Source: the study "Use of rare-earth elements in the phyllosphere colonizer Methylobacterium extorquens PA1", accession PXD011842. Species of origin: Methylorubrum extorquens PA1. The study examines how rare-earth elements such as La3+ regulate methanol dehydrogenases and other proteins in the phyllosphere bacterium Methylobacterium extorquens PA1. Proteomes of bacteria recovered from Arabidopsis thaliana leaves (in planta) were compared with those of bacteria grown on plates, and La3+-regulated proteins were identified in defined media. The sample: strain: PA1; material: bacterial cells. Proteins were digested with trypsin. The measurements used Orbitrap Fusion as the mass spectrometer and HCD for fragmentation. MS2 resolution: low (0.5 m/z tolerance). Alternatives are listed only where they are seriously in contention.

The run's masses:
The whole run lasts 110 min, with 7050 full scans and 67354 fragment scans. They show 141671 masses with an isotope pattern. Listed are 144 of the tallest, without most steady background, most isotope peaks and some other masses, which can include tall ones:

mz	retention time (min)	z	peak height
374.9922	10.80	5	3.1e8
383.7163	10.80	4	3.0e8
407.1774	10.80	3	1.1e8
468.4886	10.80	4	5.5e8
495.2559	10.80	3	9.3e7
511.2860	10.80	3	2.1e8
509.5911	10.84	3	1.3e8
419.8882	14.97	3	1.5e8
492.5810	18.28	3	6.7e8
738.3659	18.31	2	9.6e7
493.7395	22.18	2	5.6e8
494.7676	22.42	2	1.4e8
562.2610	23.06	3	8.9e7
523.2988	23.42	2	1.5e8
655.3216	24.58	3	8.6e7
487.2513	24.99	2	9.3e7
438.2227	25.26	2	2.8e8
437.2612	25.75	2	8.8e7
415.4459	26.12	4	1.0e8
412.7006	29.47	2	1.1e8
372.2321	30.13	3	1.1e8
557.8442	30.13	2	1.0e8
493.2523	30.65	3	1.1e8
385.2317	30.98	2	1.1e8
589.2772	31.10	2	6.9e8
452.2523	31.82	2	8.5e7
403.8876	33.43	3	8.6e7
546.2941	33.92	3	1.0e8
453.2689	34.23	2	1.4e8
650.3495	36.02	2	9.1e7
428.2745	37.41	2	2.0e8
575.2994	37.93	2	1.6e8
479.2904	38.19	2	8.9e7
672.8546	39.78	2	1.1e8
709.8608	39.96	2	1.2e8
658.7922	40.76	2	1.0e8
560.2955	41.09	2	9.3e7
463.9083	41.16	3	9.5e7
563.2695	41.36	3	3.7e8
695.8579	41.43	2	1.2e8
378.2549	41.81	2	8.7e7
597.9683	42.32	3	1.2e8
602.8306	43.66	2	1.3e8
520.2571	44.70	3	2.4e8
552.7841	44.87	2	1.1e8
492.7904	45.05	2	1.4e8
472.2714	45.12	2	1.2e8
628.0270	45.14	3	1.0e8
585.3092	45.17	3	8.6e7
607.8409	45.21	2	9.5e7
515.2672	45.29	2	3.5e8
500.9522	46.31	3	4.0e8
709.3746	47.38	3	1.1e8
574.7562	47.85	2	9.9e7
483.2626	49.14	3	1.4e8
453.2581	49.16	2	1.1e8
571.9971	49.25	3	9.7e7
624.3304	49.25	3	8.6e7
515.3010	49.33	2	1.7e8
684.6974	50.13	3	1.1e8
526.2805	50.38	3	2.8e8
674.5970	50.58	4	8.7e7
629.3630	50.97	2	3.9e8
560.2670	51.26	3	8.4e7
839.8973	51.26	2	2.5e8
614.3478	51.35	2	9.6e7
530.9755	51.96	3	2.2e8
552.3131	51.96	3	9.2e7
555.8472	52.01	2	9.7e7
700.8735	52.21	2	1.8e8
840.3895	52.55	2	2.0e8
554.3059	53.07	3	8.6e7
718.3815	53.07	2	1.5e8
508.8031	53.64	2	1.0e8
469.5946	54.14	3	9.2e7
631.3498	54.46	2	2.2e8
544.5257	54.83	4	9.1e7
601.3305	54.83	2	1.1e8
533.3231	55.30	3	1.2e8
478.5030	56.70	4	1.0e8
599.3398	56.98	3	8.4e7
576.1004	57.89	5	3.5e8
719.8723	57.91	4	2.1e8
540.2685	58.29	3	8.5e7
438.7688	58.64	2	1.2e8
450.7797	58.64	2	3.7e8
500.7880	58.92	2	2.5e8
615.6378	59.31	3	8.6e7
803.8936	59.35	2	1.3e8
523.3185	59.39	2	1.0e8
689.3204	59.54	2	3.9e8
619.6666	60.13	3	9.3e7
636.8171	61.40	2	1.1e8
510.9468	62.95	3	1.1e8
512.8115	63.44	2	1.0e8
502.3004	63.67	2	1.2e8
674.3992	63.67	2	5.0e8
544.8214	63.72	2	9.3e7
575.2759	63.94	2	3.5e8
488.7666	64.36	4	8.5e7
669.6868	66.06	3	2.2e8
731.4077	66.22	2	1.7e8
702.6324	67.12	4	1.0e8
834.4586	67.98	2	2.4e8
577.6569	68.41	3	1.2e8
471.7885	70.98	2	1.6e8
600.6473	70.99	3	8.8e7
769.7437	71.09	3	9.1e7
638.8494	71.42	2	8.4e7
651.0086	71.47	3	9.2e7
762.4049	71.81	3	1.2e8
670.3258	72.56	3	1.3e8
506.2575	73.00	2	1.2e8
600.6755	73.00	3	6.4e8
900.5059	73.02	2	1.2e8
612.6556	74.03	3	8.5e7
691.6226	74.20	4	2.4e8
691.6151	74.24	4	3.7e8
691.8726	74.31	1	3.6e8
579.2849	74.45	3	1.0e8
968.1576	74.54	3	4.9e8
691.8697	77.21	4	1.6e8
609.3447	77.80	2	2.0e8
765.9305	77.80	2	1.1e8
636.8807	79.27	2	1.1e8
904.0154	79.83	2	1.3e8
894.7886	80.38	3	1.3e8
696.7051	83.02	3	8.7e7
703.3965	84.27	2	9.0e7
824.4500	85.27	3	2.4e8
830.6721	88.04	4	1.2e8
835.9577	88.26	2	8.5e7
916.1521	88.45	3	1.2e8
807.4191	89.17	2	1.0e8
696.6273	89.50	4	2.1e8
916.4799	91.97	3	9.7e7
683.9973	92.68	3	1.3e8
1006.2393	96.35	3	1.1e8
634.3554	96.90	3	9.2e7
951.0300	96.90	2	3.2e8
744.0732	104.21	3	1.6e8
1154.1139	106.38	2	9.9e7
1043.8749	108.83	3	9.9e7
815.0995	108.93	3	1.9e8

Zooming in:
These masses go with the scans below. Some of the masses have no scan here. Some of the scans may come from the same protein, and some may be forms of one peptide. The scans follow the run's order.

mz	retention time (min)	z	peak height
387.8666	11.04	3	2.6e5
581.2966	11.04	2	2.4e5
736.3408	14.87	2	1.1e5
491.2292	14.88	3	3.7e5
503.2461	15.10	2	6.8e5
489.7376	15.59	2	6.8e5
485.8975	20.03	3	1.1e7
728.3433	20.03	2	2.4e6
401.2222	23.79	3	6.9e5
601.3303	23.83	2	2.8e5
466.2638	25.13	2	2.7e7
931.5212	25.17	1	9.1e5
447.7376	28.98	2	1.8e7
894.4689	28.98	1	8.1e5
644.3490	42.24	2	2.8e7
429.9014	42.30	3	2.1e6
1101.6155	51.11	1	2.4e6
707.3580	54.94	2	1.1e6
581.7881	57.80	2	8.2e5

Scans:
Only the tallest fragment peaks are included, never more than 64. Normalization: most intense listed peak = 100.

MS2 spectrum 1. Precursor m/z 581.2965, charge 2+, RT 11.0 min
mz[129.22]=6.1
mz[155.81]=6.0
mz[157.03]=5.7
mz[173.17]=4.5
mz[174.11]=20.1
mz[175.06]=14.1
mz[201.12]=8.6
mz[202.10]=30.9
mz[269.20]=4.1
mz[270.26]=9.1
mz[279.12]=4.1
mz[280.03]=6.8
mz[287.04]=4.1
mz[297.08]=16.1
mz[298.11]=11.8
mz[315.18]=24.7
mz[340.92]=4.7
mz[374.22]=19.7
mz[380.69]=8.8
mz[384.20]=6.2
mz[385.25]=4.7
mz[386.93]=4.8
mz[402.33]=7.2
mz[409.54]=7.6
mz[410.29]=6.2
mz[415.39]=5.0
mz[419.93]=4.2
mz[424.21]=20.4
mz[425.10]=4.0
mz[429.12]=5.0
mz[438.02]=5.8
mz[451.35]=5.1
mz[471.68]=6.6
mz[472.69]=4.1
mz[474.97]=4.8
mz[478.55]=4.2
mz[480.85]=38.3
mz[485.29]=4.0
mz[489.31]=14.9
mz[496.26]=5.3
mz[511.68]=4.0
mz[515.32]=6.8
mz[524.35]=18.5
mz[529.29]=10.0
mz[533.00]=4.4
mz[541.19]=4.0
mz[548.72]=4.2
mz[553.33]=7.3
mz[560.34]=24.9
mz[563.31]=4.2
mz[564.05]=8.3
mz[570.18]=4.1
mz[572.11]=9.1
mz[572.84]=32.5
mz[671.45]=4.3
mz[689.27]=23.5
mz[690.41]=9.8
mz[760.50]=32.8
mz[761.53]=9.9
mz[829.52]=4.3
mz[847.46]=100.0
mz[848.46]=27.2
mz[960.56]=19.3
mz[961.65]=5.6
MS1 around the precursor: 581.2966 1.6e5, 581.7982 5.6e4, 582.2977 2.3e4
Annotation:
174.11  a2
202.10  b2
297.08  b3-H2O
315.18  b3
374.22  y3
380.69  y7^2+
384.20  b4-H2O
402.33  b4
424.21  y8^2+
480.85  y9^2+
489.31  y4
524.35  y10^2+
560.34  y5
572.11  precursor-H2O^2+
671.45  y6-H2O
689.27  y6
690.41  y6 isotope
760.50  y7
761.53  y7 isotope
829.52  y8-H2O
847.46  y8
848.46  y8 isotope
960.56  y9
961.65  y9 isotope
Call: NSLSAEADAKR (very strong)

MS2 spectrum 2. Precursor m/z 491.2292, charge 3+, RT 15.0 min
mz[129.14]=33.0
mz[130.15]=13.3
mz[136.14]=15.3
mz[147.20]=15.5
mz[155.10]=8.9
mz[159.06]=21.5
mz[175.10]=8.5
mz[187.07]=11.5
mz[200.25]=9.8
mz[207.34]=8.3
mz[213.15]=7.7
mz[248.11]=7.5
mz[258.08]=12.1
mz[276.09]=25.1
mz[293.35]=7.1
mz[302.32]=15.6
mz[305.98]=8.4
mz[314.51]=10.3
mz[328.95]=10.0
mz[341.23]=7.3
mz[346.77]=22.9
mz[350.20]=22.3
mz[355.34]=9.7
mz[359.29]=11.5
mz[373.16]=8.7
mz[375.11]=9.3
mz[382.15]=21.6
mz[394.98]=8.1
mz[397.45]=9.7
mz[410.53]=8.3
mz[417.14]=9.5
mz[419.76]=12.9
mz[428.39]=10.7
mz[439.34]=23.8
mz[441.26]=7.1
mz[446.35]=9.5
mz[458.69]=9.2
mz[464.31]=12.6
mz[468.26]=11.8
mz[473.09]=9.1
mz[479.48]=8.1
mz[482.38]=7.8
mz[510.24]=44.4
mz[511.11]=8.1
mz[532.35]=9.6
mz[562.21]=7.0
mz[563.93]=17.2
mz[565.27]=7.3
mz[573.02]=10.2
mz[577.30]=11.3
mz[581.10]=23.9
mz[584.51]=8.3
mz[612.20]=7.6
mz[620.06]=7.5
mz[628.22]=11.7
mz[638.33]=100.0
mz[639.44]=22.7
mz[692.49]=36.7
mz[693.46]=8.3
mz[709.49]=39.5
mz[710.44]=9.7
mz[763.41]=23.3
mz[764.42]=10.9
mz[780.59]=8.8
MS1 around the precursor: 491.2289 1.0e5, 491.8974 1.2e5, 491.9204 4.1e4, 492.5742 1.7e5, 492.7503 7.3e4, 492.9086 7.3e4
Annotation:
129.14  y1-H2O
136.14  imm. Y
147.20  y1
248.11  a2
276.09  b2 or y2
355.34  y7^2+
359.29  b3-H2O
439.34  y3
446.35  b9^2+
510.24  y4
511.11  y4 isotope
577.30  b5
638.33  y6
639.44  y6 isotope
692.49  b6
693.46  b6 isotope
709.49  y7
710.44  y7 isotope
763.41  b7
764.42  b7 isotope
780.59  y8
Call: M[Oxidation]KTEADAAGAAYEK (very strong)

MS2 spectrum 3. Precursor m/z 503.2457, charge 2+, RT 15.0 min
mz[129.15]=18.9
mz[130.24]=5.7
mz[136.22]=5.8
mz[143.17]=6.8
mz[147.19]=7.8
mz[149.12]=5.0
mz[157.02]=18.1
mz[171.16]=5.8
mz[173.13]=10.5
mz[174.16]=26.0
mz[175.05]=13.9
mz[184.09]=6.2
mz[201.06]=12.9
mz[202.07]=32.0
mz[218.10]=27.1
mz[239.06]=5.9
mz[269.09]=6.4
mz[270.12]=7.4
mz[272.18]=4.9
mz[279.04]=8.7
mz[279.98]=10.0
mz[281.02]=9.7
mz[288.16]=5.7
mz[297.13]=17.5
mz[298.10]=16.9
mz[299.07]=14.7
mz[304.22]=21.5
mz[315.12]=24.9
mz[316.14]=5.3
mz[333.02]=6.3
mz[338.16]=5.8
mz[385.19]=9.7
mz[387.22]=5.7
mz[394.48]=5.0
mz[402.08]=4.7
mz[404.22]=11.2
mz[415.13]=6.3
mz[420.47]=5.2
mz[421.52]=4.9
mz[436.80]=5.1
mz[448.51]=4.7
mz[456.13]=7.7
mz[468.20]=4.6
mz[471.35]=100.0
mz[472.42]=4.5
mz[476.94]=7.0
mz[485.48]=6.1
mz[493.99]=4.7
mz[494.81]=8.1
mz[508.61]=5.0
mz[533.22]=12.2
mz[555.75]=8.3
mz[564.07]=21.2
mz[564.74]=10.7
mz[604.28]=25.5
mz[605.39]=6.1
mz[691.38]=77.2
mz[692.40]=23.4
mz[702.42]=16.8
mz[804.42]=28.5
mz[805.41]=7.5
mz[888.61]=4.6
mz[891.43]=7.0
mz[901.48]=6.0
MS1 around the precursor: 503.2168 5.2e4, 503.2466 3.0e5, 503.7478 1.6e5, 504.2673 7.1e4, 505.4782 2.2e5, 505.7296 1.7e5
Relative to scan 1, this peptide measures about 156.10 Da lighter. Shared peaks include that scan's b2 and b3. Moved by the same mass: scan 1's y3 to 218.10 (y2 here), y4 to 333.02 (y3 here), y5 to 404.22 (y4 here), y6 to 533.22 (y5 here), y7 to 604.28 (y6 here).
Annotation:
129.15  y1-H2O
147.19  y1
174.16  a2
184.09  b2-H2O
201.06  y2-NH3
202.07  b2
218.10  y2
297.13  b3-H2O
315.12  b3
333.02  y3
385.19  b4-NH3
387.22  y4-NH3
404.22  y4
456.13  b5-NH3
533.22  y5
604.28  y6
605.39  y6 isotope
691.38  y7
692.40  y7 isotope
804.42  y8
805.41  y8 isotope
891.43  y9
Call: NSLSAEADAK (very strong)

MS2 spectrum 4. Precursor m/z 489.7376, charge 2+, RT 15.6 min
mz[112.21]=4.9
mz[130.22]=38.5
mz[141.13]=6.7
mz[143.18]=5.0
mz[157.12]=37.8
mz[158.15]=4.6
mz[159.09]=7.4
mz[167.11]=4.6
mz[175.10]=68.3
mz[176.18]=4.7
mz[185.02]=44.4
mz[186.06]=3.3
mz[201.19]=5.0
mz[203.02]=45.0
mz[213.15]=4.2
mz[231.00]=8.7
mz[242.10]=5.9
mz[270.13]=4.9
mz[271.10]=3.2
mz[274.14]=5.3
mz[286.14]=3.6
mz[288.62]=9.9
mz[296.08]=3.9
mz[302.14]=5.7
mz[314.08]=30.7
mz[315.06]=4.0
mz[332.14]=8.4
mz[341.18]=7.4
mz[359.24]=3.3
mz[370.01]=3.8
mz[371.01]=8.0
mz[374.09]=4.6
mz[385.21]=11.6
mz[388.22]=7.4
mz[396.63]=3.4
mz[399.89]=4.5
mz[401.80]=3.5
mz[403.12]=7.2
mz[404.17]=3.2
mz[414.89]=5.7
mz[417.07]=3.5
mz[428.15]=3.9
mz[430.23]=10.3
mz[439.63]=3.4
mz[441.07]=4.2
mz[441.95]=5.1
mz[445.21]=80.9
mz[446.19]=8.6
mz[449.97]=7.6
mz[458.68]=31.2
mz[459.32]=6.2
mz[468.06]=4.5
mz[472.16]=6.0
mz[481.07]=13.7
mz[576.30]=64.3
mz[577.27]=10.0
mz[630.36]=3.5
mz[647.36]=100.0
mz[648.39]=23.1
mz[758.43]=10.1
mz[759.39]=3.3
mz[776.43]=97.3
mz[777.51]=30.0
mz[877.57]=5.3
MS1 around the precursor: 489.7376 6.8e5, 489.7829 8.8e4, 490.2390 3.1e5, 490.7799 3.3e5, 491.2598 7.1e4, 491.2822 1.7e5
Annotation:
157.12  y1-H2O
175.10  y1 or a2
185.02  b2-H2O
203.02  b2
274.14  y2
288.62  y5^2+
314.08  b3-H2O
332.14  b3
385.21  b4-H2O
388.22  y3
403.12  b4
430.23  y8-H2O^2+
445.21  y4
446.19  y4 isotope
481.07  precursor-H2O^2+
576.30  y5
577.27  y5 isotope
630.36  y6-NH3
647.36  y6
648.39  y6 isotope
758.43  y7-H2O
776.43  y7
777.51  y7 isotope
Call: TTEAMGNVR (very strong)

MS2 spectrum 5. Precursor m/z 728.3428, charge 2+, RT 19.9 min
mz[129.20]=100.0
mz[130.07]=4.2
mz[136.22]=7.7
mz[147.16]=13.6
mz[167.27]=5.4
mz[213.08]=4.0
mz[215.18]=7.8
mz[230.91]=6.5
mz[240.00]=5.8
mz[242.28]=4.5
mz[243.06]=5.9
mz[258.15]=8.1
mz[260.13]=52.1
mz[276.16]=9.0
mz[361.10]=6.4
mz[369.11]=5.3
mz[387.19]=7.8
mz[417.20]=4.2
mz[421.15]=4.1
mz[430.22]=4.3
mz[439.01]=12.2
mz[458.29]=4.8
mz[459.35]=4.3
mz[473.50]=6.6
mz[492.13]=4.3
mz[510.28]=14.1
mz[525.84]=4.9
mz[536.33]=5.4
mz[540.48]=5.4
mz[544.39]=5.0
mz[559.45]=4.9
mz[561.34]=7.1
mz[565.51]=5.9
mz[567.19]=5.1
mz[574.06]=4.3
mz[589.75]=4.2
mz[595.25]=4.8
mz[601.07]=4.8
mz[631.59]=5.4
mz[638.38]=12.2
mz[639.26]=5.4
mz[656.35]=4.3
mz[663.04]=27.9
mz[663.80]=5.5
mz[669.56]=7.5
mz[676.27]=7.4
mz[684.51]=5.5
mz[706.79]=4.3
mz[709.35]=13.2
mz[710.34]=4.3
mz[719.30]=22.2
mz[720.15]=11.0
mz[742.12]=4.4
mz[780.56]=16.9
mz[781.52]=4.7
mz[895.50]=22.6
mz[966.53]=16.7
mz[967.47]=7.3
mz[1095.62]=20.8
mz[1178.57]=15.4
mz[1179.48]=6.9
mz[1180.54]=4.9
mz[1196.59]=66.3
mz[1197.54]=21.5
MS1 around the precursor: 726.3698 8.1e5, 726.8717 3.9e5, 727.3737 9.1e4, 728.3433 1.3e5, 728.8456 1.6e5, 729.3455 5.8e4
Relative to scan 2, this peptide measures about 15.99 Da lighter. Recurring here: scan 2's y1, y4, y6, y7 and y8. Shifted by that mass: that scan's b5 to 561.34, b6 to 676.27.
Annotation:
129.20  y1-H2O
136.22  imm. Y
147.16  y1
242.28  b2-H2O
243.06  b2-NH3
258.15  y2-H2O
260.13  b2
276.16  y2
361.10  b3
510.28  y4
544.39  b5-NH3
561.34  b5
638.38  y6
639.26  y6 isotope
663.04  y13^2+
676.27  b6
709.35  y7
710.34  y7 isotope
719.30  precursor-H2O^2+
780.56  y8
781.52  y8 isotope
895.50  y9
966.53  y10
967.47  y10 isotope
1095.62  y11
1178.57  y12-H2O
1180.54  b12
1196.59  y12
1197.54  y12 isotope
Call: MKTEADAAGAAYEK (very strong)

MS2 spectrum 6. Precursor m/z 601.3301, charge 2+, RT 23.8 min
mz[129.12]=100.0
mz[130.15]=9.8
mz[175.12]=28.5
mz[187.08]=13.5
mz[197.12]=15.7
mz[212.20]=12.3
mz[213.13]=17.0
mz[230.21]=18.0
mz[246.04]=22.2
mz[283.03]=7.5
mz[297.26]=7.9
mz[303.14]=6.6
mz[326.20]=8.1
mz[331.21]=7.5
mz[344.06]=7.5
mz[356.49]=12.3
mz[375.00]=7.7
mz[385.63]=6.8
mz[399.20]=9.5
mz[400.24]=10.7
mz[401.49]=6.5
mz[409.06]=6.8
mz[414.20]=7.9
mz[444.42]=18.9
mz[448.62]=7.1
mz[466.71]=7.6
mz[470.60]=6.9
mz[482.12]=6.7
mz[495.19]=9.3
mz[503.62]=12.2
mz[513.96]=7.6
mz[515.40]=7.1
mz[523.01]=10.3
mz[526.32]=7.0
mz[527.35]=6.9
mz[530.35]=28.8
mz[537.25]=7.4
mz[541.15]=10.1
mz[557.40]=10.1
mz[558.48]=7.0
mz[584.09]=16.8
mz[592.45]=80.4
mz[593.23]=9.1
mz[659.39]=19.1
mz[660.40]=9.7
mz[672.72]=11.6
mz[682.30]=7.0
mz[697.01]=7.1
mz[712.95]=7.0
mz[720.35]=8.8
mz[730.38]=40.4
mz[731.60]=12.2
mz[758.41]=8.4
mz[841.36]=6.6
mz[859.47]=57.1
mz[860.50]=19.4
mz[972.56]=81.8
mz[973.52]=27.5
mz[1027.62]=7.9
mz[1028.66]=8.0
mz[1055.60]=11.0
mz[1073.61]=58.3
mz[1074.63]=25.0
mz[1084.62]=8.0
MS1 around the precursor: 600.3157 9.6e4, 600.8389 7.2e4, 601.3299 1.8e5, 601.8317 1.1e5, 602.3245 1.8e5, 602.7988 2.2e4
Annotation:
175.12  y1
212.20  b2-H2O
213.13  b2-NH3
230.21  b2
303.14  y2
326.20  b3-NH3
399.20  y3-H2O
400.24  y3-NH3
444.42  a4
515.40  a5
526.32  b5-NH3
530.35  y4
537.25  y9^2+
592.45  precursor-H2O^2+
659.39  y5
660.40  y5 isotope
730.38  y6
859.47  y7
860.50  y7 isotope
972.56  y8
973.52  y8 isotope
1027.62  b9
1055.60  y9-H2O
1073.61  y9
1074.63  y9 isotope
Call: KTLEAELNQR (very strong)

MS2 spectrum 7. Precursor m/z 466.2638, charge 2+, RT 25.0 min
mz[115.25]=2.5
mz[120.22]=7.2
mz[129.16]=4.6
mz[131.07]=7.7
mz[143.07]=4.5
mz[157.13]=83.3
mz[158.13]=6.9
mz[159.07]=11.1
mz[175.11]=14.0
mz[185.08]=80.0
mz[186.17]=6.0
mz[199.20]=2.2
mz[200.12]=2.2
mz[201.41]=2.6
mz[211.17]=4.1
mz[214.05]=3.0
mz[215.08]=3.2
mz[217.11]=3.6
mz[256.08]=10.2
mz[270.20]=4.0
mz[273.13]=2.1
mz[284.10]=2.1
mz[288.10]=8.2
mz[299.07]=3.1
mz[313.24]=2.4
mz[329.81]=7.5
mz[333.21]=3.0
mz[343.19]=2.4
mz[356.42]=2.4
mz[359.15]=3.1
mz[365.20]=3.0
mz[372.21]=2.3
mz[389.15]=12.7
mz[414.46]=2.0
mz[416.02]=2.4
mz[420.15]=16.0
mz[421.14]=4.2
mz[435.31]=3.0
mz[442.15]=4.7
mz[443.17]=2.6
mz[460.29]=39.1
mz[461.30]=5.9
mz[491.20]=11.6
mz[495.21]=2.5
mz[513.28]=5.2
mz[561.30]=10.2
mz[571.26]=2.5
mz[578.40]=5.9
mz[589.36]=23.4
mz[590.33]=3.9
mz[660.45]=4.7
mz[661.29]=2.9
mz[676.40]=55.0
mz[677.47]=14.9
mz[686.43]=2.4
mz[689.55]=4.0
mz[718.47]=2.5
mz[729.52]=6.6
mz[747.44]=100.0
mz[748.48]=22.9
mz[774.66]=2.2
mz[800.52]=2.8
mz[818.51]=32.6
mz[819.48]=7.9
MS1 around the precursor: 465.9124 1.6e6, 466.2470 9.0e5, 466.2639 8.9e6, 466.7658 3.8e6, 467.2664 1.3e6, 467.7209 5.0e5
Annotation:
157.13  a2
175.11  y1
185.08  b2
256.08  b3
270.20  y2-H2O
288.10  y2
343.19  b4
372.21  y3-NH3
389.15  y3
460.29  y4
461.30  y4 isotope
571.26  y5-H2O
589.36  y5
590.33  y5 isotope
676.40  y6
677.47  y6 isotope
747.44  y7
748.48  y7 isotope
800.52  y8-H2O
818.51  y8
819.48  y8 isotope
Call: LAASEATIR (very strong)

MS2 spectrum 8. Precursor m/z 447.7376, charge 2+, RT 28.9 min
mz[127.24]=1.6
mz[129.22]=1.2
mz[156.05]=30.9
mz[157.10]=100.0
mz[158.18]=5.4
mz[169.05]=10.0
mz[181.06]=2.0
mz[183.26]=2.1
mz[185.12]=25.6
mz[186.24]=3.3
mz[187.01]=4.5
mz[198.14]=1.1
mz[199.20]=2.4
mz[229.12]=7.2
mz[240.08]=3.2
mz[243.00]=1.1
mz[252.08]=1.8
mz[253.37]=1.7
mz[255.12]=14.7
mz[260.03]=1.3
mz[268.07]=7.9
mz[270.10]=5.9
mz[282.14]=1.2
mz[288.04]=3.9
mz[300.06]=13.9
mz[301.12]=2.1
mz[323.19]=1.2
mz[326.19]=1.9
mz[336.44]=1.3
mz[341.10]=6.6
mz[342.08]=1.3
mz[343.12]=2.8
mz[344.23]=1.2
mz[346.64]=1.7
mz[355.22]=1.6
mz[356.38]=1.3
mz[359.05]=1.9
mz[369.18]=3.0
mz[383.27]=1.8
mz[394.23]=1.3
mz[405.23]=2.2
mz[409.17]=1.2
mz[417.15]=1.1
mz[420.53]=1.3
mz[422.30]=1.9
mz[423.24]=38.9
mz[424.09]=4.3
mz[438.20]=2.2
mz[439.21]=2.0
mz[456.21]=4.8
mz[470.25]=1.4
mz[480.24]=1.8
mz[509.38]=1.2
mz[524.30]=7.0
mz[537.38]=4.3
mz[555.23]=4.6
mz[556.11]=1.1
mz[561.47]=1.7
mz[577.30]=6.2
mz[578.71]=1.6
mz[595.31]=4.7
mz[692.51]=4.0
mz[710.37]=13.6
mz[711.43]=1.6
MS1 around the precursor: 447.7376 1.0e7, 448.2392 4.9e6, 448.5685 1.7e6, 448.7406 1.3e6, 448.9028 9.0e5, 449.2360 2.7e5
Annotation:
156.05  y1
157.10  a2
185.12  b2
255.12  y2
300.06  b3
405.23  y4-H2O
423.24  y4
424.09  y4 isotope
524.30  y5
577.30  y6-H2O
595.31  y6
710.37  y7
711.43  y7 isotope
Call: ALDATPAVH (very strong)

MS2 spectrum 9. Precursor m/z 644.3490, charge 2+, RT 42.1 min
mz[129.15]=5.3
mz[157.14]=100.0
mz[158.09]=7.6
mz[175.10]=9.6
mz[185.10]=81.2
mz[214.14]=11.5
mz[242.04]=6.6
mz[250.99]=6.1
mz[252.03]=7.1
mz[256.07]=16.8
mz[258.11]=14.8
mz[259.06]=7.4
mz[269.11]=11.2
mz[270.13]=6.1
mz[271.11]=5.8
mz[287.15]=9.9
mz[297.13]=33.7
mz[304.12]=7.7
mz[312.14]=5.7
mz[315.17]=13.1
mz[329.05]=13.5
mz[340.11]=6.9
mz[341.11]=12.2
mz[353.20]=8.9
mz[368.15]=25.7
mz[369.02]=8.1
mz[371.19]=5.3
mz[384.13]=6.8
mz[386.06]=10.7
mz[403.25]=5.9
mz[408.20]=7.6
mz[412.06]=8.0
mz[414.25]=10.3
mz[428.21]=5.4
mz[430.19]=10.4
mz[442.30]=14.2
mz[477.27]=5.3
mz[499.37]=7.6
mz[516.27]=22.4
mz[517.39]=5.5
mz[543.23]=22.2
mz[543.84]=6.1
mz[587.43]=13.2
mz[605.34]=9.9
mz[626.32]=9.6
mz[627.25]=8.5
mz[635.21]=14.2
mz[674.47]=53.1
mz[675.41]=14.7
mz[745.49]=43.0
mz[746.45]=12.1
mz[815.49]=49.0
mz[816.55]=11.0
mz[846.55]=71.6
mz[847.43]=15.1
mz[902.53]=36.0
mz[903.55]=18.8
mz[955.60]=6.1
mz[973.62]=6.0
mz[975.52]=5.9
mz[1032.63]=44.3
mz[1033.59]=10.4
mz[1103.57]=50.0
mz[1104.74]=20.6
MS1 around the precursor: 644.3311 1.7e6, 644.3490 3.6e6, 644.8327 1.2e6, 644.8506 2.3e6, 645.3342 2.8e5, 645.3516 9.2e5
Annotation:
157.14  a2 or y1-H2O
175.10  y1
185.10  b2
287.15  y2-NH3
304.12  y2
403.25  y3
414.25  a5
442.30  b5
499.37  y4-NH3
516.27  y4
517.39  y4 isotope
587.43  y5
635.21  precursor-H2O^2+
674.47  y6
675.41  y6 isotope
745.49  y7
746.45  y7 isotope
846.55  y8
847.43  y8 isotope
975.52  y9
1032.63  y10
1033.59  y10 isotope
1103.57  y11
1104.74  y11 isotope
Call: AIAGETASAIVER (very strong)

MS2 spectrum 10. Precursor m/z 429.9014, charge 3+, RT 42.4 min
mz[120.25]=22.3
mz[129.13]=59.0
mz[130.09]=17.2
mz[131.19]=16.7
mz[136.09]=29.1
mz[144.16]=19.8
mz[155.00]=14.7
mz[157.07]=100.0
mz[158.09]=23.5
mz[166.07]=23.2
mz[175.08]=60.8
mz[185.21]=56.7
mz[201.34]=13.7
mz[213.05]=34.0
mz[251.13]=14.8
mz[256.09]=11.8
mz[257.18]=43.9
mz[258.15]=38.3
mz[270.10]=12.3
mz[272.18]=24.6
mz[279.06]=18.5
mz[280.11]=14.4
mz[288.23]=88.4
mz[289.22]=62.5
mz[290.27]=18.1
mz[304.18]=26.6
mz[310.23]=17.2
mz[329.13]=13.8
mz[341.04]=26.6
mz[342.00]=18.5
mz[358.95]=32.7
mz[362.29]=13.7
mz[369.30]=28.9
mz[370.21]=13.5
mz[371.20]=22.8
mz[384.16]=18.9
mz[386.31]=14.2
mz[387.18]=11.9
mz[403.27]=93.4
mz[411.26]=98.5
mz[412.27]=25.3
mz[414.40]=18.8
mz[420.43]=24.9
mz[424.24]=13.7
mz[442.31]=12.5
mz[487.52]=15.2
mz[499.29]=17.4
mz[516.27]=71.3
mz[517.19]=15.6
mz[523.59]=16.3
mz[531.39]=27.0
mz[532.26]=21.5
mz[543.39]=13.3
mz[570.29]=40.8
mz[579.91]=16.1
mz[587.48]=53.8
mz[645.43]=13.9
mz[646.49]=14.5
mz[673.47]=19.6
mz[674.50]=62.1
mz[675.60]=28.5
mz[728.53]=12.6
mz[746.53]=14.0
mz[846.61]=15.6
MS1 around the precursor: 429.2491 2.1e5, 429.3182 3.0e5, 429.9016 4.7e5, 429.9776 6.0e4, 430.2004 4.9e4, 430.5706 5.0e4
Same neutral mass as scan 9, at another charge and at about the same time. Recurring here: that scan's b5, y1, y2, y3, y4, y5, y6 and y8.
Annotation:
157.07  a2 or y1-H2O
175.08  y1
185.21  b2
256.09  b3
272.18  b6^2+
304.18  y2
403.27  y3
442.31  b5
499.29  y4-NH3
516.27  y4
517.19  y4 isotope
543.39  b6
587.48  y5
674.50  y6
675.60  y6 isotope
846.61  y8
Call: AIAGETASAIVER (very strong)

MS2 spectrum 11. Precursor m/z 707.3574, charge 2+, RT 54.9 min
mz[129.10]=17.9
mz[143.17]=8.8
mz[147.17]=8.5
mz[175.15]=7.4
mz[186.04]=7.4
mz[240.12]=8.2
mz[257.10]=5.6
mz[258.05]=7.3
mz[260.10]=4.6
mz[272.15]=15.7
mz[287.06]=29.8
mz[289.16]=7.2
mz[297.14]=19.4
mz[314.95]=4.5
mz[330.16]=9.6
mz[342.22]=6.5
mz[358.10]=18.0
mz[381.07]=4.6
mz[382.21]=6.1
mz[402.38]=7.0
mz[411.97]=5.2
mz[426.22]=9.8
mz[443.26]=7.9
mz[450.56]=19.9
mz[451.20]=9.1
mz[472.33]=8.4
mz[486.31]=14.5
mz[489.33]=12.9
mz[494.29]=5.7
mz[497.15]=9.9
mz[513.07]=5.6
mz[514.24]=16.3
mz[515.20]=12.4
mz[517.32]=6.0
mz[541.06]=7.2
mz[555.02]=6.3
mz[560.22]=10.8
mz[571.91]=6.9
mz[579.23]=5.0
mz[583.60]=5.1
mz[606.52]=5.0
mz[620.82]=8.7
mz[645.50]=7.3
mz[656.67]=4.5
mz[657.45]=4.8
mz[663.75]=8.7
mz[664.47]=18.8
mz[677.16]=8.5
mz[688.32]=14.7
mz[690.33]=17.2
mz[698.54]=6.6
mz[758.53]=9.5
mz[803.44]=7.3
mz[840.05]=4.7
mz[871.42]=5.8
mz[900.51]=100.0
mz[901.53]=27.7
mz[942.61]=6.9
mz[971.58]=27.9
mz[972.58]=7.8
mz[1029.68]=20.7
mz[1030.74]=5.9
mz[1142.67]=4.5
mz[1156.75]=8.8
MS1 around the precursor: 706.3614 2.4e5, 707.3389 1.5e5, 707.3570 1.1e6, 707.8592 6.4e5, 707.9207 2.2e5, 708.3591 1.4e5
Annotation:
129.10  a1
175.15  y1
240.12  b2-H2O
258.05  b2
272.15  y2-NH3
287.06  a3
289.16  y2
297.14  b3-H2O
402.38  y3
426.22  b4-NH3
443.26  b4
472.33  y4-NH3
486.31  a5 or y9^2+
489.33  y4
497.15  b5-NH3
514.24  b5
560.22  y5
688.32  y6
803.44  y7
900.51  y8
901.53  y8 isotope
971.58  y9
972.58  y9 isotope
1156.75  y11
Call: [Carbamyl]-LTGQAPDQASLNR (moderate)

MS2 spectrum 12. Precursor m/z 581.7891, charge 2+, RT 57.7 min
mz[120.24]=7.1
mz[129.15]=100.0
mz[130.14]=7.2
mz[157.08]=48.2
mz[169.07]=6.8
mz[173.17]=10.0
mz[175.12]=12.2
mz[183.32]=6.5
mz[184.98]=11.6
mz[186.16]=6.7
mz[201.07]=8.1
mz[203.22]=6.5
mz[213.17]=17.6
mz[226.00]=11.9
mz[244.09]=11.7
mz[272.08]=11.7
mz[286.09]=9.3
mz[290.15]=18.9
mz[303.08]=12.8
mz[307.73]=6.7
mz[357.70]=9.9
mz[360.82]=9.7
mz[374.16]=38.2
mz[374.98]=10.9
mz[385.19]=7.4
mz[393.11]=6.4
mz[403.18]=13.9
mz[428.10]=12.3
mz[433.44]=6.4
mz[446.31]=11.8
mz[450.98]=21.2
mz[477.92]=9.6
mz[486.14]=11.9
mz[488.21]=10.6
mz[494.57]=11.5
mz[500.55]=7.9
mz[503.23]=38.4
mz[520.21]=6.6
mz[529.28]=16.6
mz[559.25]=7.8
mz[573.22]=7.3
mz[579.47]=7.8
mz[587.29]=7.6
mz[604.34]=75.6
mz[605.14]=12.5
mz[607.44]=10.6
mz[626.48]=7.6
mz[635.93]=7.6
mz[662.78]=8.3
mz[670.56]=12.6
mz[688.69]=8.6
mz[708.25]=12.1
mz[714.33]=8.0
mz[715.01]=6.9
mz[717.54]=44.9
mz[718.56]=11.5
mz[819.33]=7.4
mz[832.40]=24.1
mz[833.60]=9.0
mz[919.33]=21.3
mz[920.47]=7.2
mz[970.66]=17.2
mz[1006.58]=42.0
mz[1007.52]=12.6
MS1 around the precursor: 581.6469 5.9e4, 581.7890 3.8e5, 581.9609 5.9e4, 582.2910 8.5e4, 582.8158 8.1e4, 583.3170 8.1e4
Annotation:
129.15  a1
157.08  b1
175.12  y1
244.09  b2
286.09  y2-NH3
303.08  y2 or a3
374.16  y3
374.98  y3 isotope
428.10  b4-H2O
446.31  b4
503.23  y4
559.25  b5
587.29  y5-NH3
604.34  y5
717.54  y6
718.56  y6 isotope
832.40  y7
833.60  y7 isotope
919.33  y8
920.47  y8 isotope
1006.58  y9
1007.52  y9 isotope
Call: [Carbamyl]-LSSDLTEAQR (strong)

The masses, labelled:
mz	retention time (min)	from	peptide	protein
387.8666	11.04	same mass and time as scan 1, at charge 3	NSLSAEADAKR	atpF2
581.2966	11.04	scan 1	NSLSAEADAKR	atpF2
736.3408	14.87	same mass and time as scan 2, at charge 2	M[Oxidation]KTEADAAGAAYEK	atpF2
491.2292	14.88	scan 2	M[Oxidation]KTEADAAGAAYEK	atpF2
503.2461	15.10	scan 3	NSLSAEADAK	atpF2
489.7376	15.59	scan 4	TTEAMGNVR	atpF2
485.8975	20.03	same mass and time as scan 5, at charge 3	MKTEADAAGAAYEK	atpF2
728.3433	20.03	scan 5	MKTEADAAGAAYEK	atpF2
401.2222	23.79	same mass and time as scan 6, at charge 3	KTLEAELNQR	atpF2
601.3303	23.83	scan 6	KTLEAELNQR	atpF2
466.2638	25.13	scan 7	LAASEATIR	atpF2
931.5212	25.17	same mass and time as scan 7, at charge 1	LAASEATIR	atpF2
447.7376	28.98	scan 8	ALDATPAVH	atpF2
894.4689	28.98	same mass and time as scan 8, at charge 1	ALDATPAVH	atpF2
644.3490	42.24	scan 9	AIAGETASAIVER	atpF2
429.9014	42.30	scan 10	AIAGETASAIVER	atpF2
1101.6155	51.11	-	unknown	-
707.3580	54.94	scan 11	[Carbamyl]-LTGQAPDQASLNR (uncertain)	atpF2, if the peptide is right
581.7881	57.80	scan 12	[Carbamyl]-LSSDLTEAQR	atpF2

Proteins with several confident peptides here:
- Scans 1, 2, 3, 4, 5, 6, 7, 8, 9, 10 and 12: 9 peptides of ATP synthase subunit b 2 (atpF2, A9VYW8, Methylorubrum extorquens). These scans cover residues 85-108, 126-155, 158-179 and 193-201 of its 201 residues. Scan 11 may belong here too.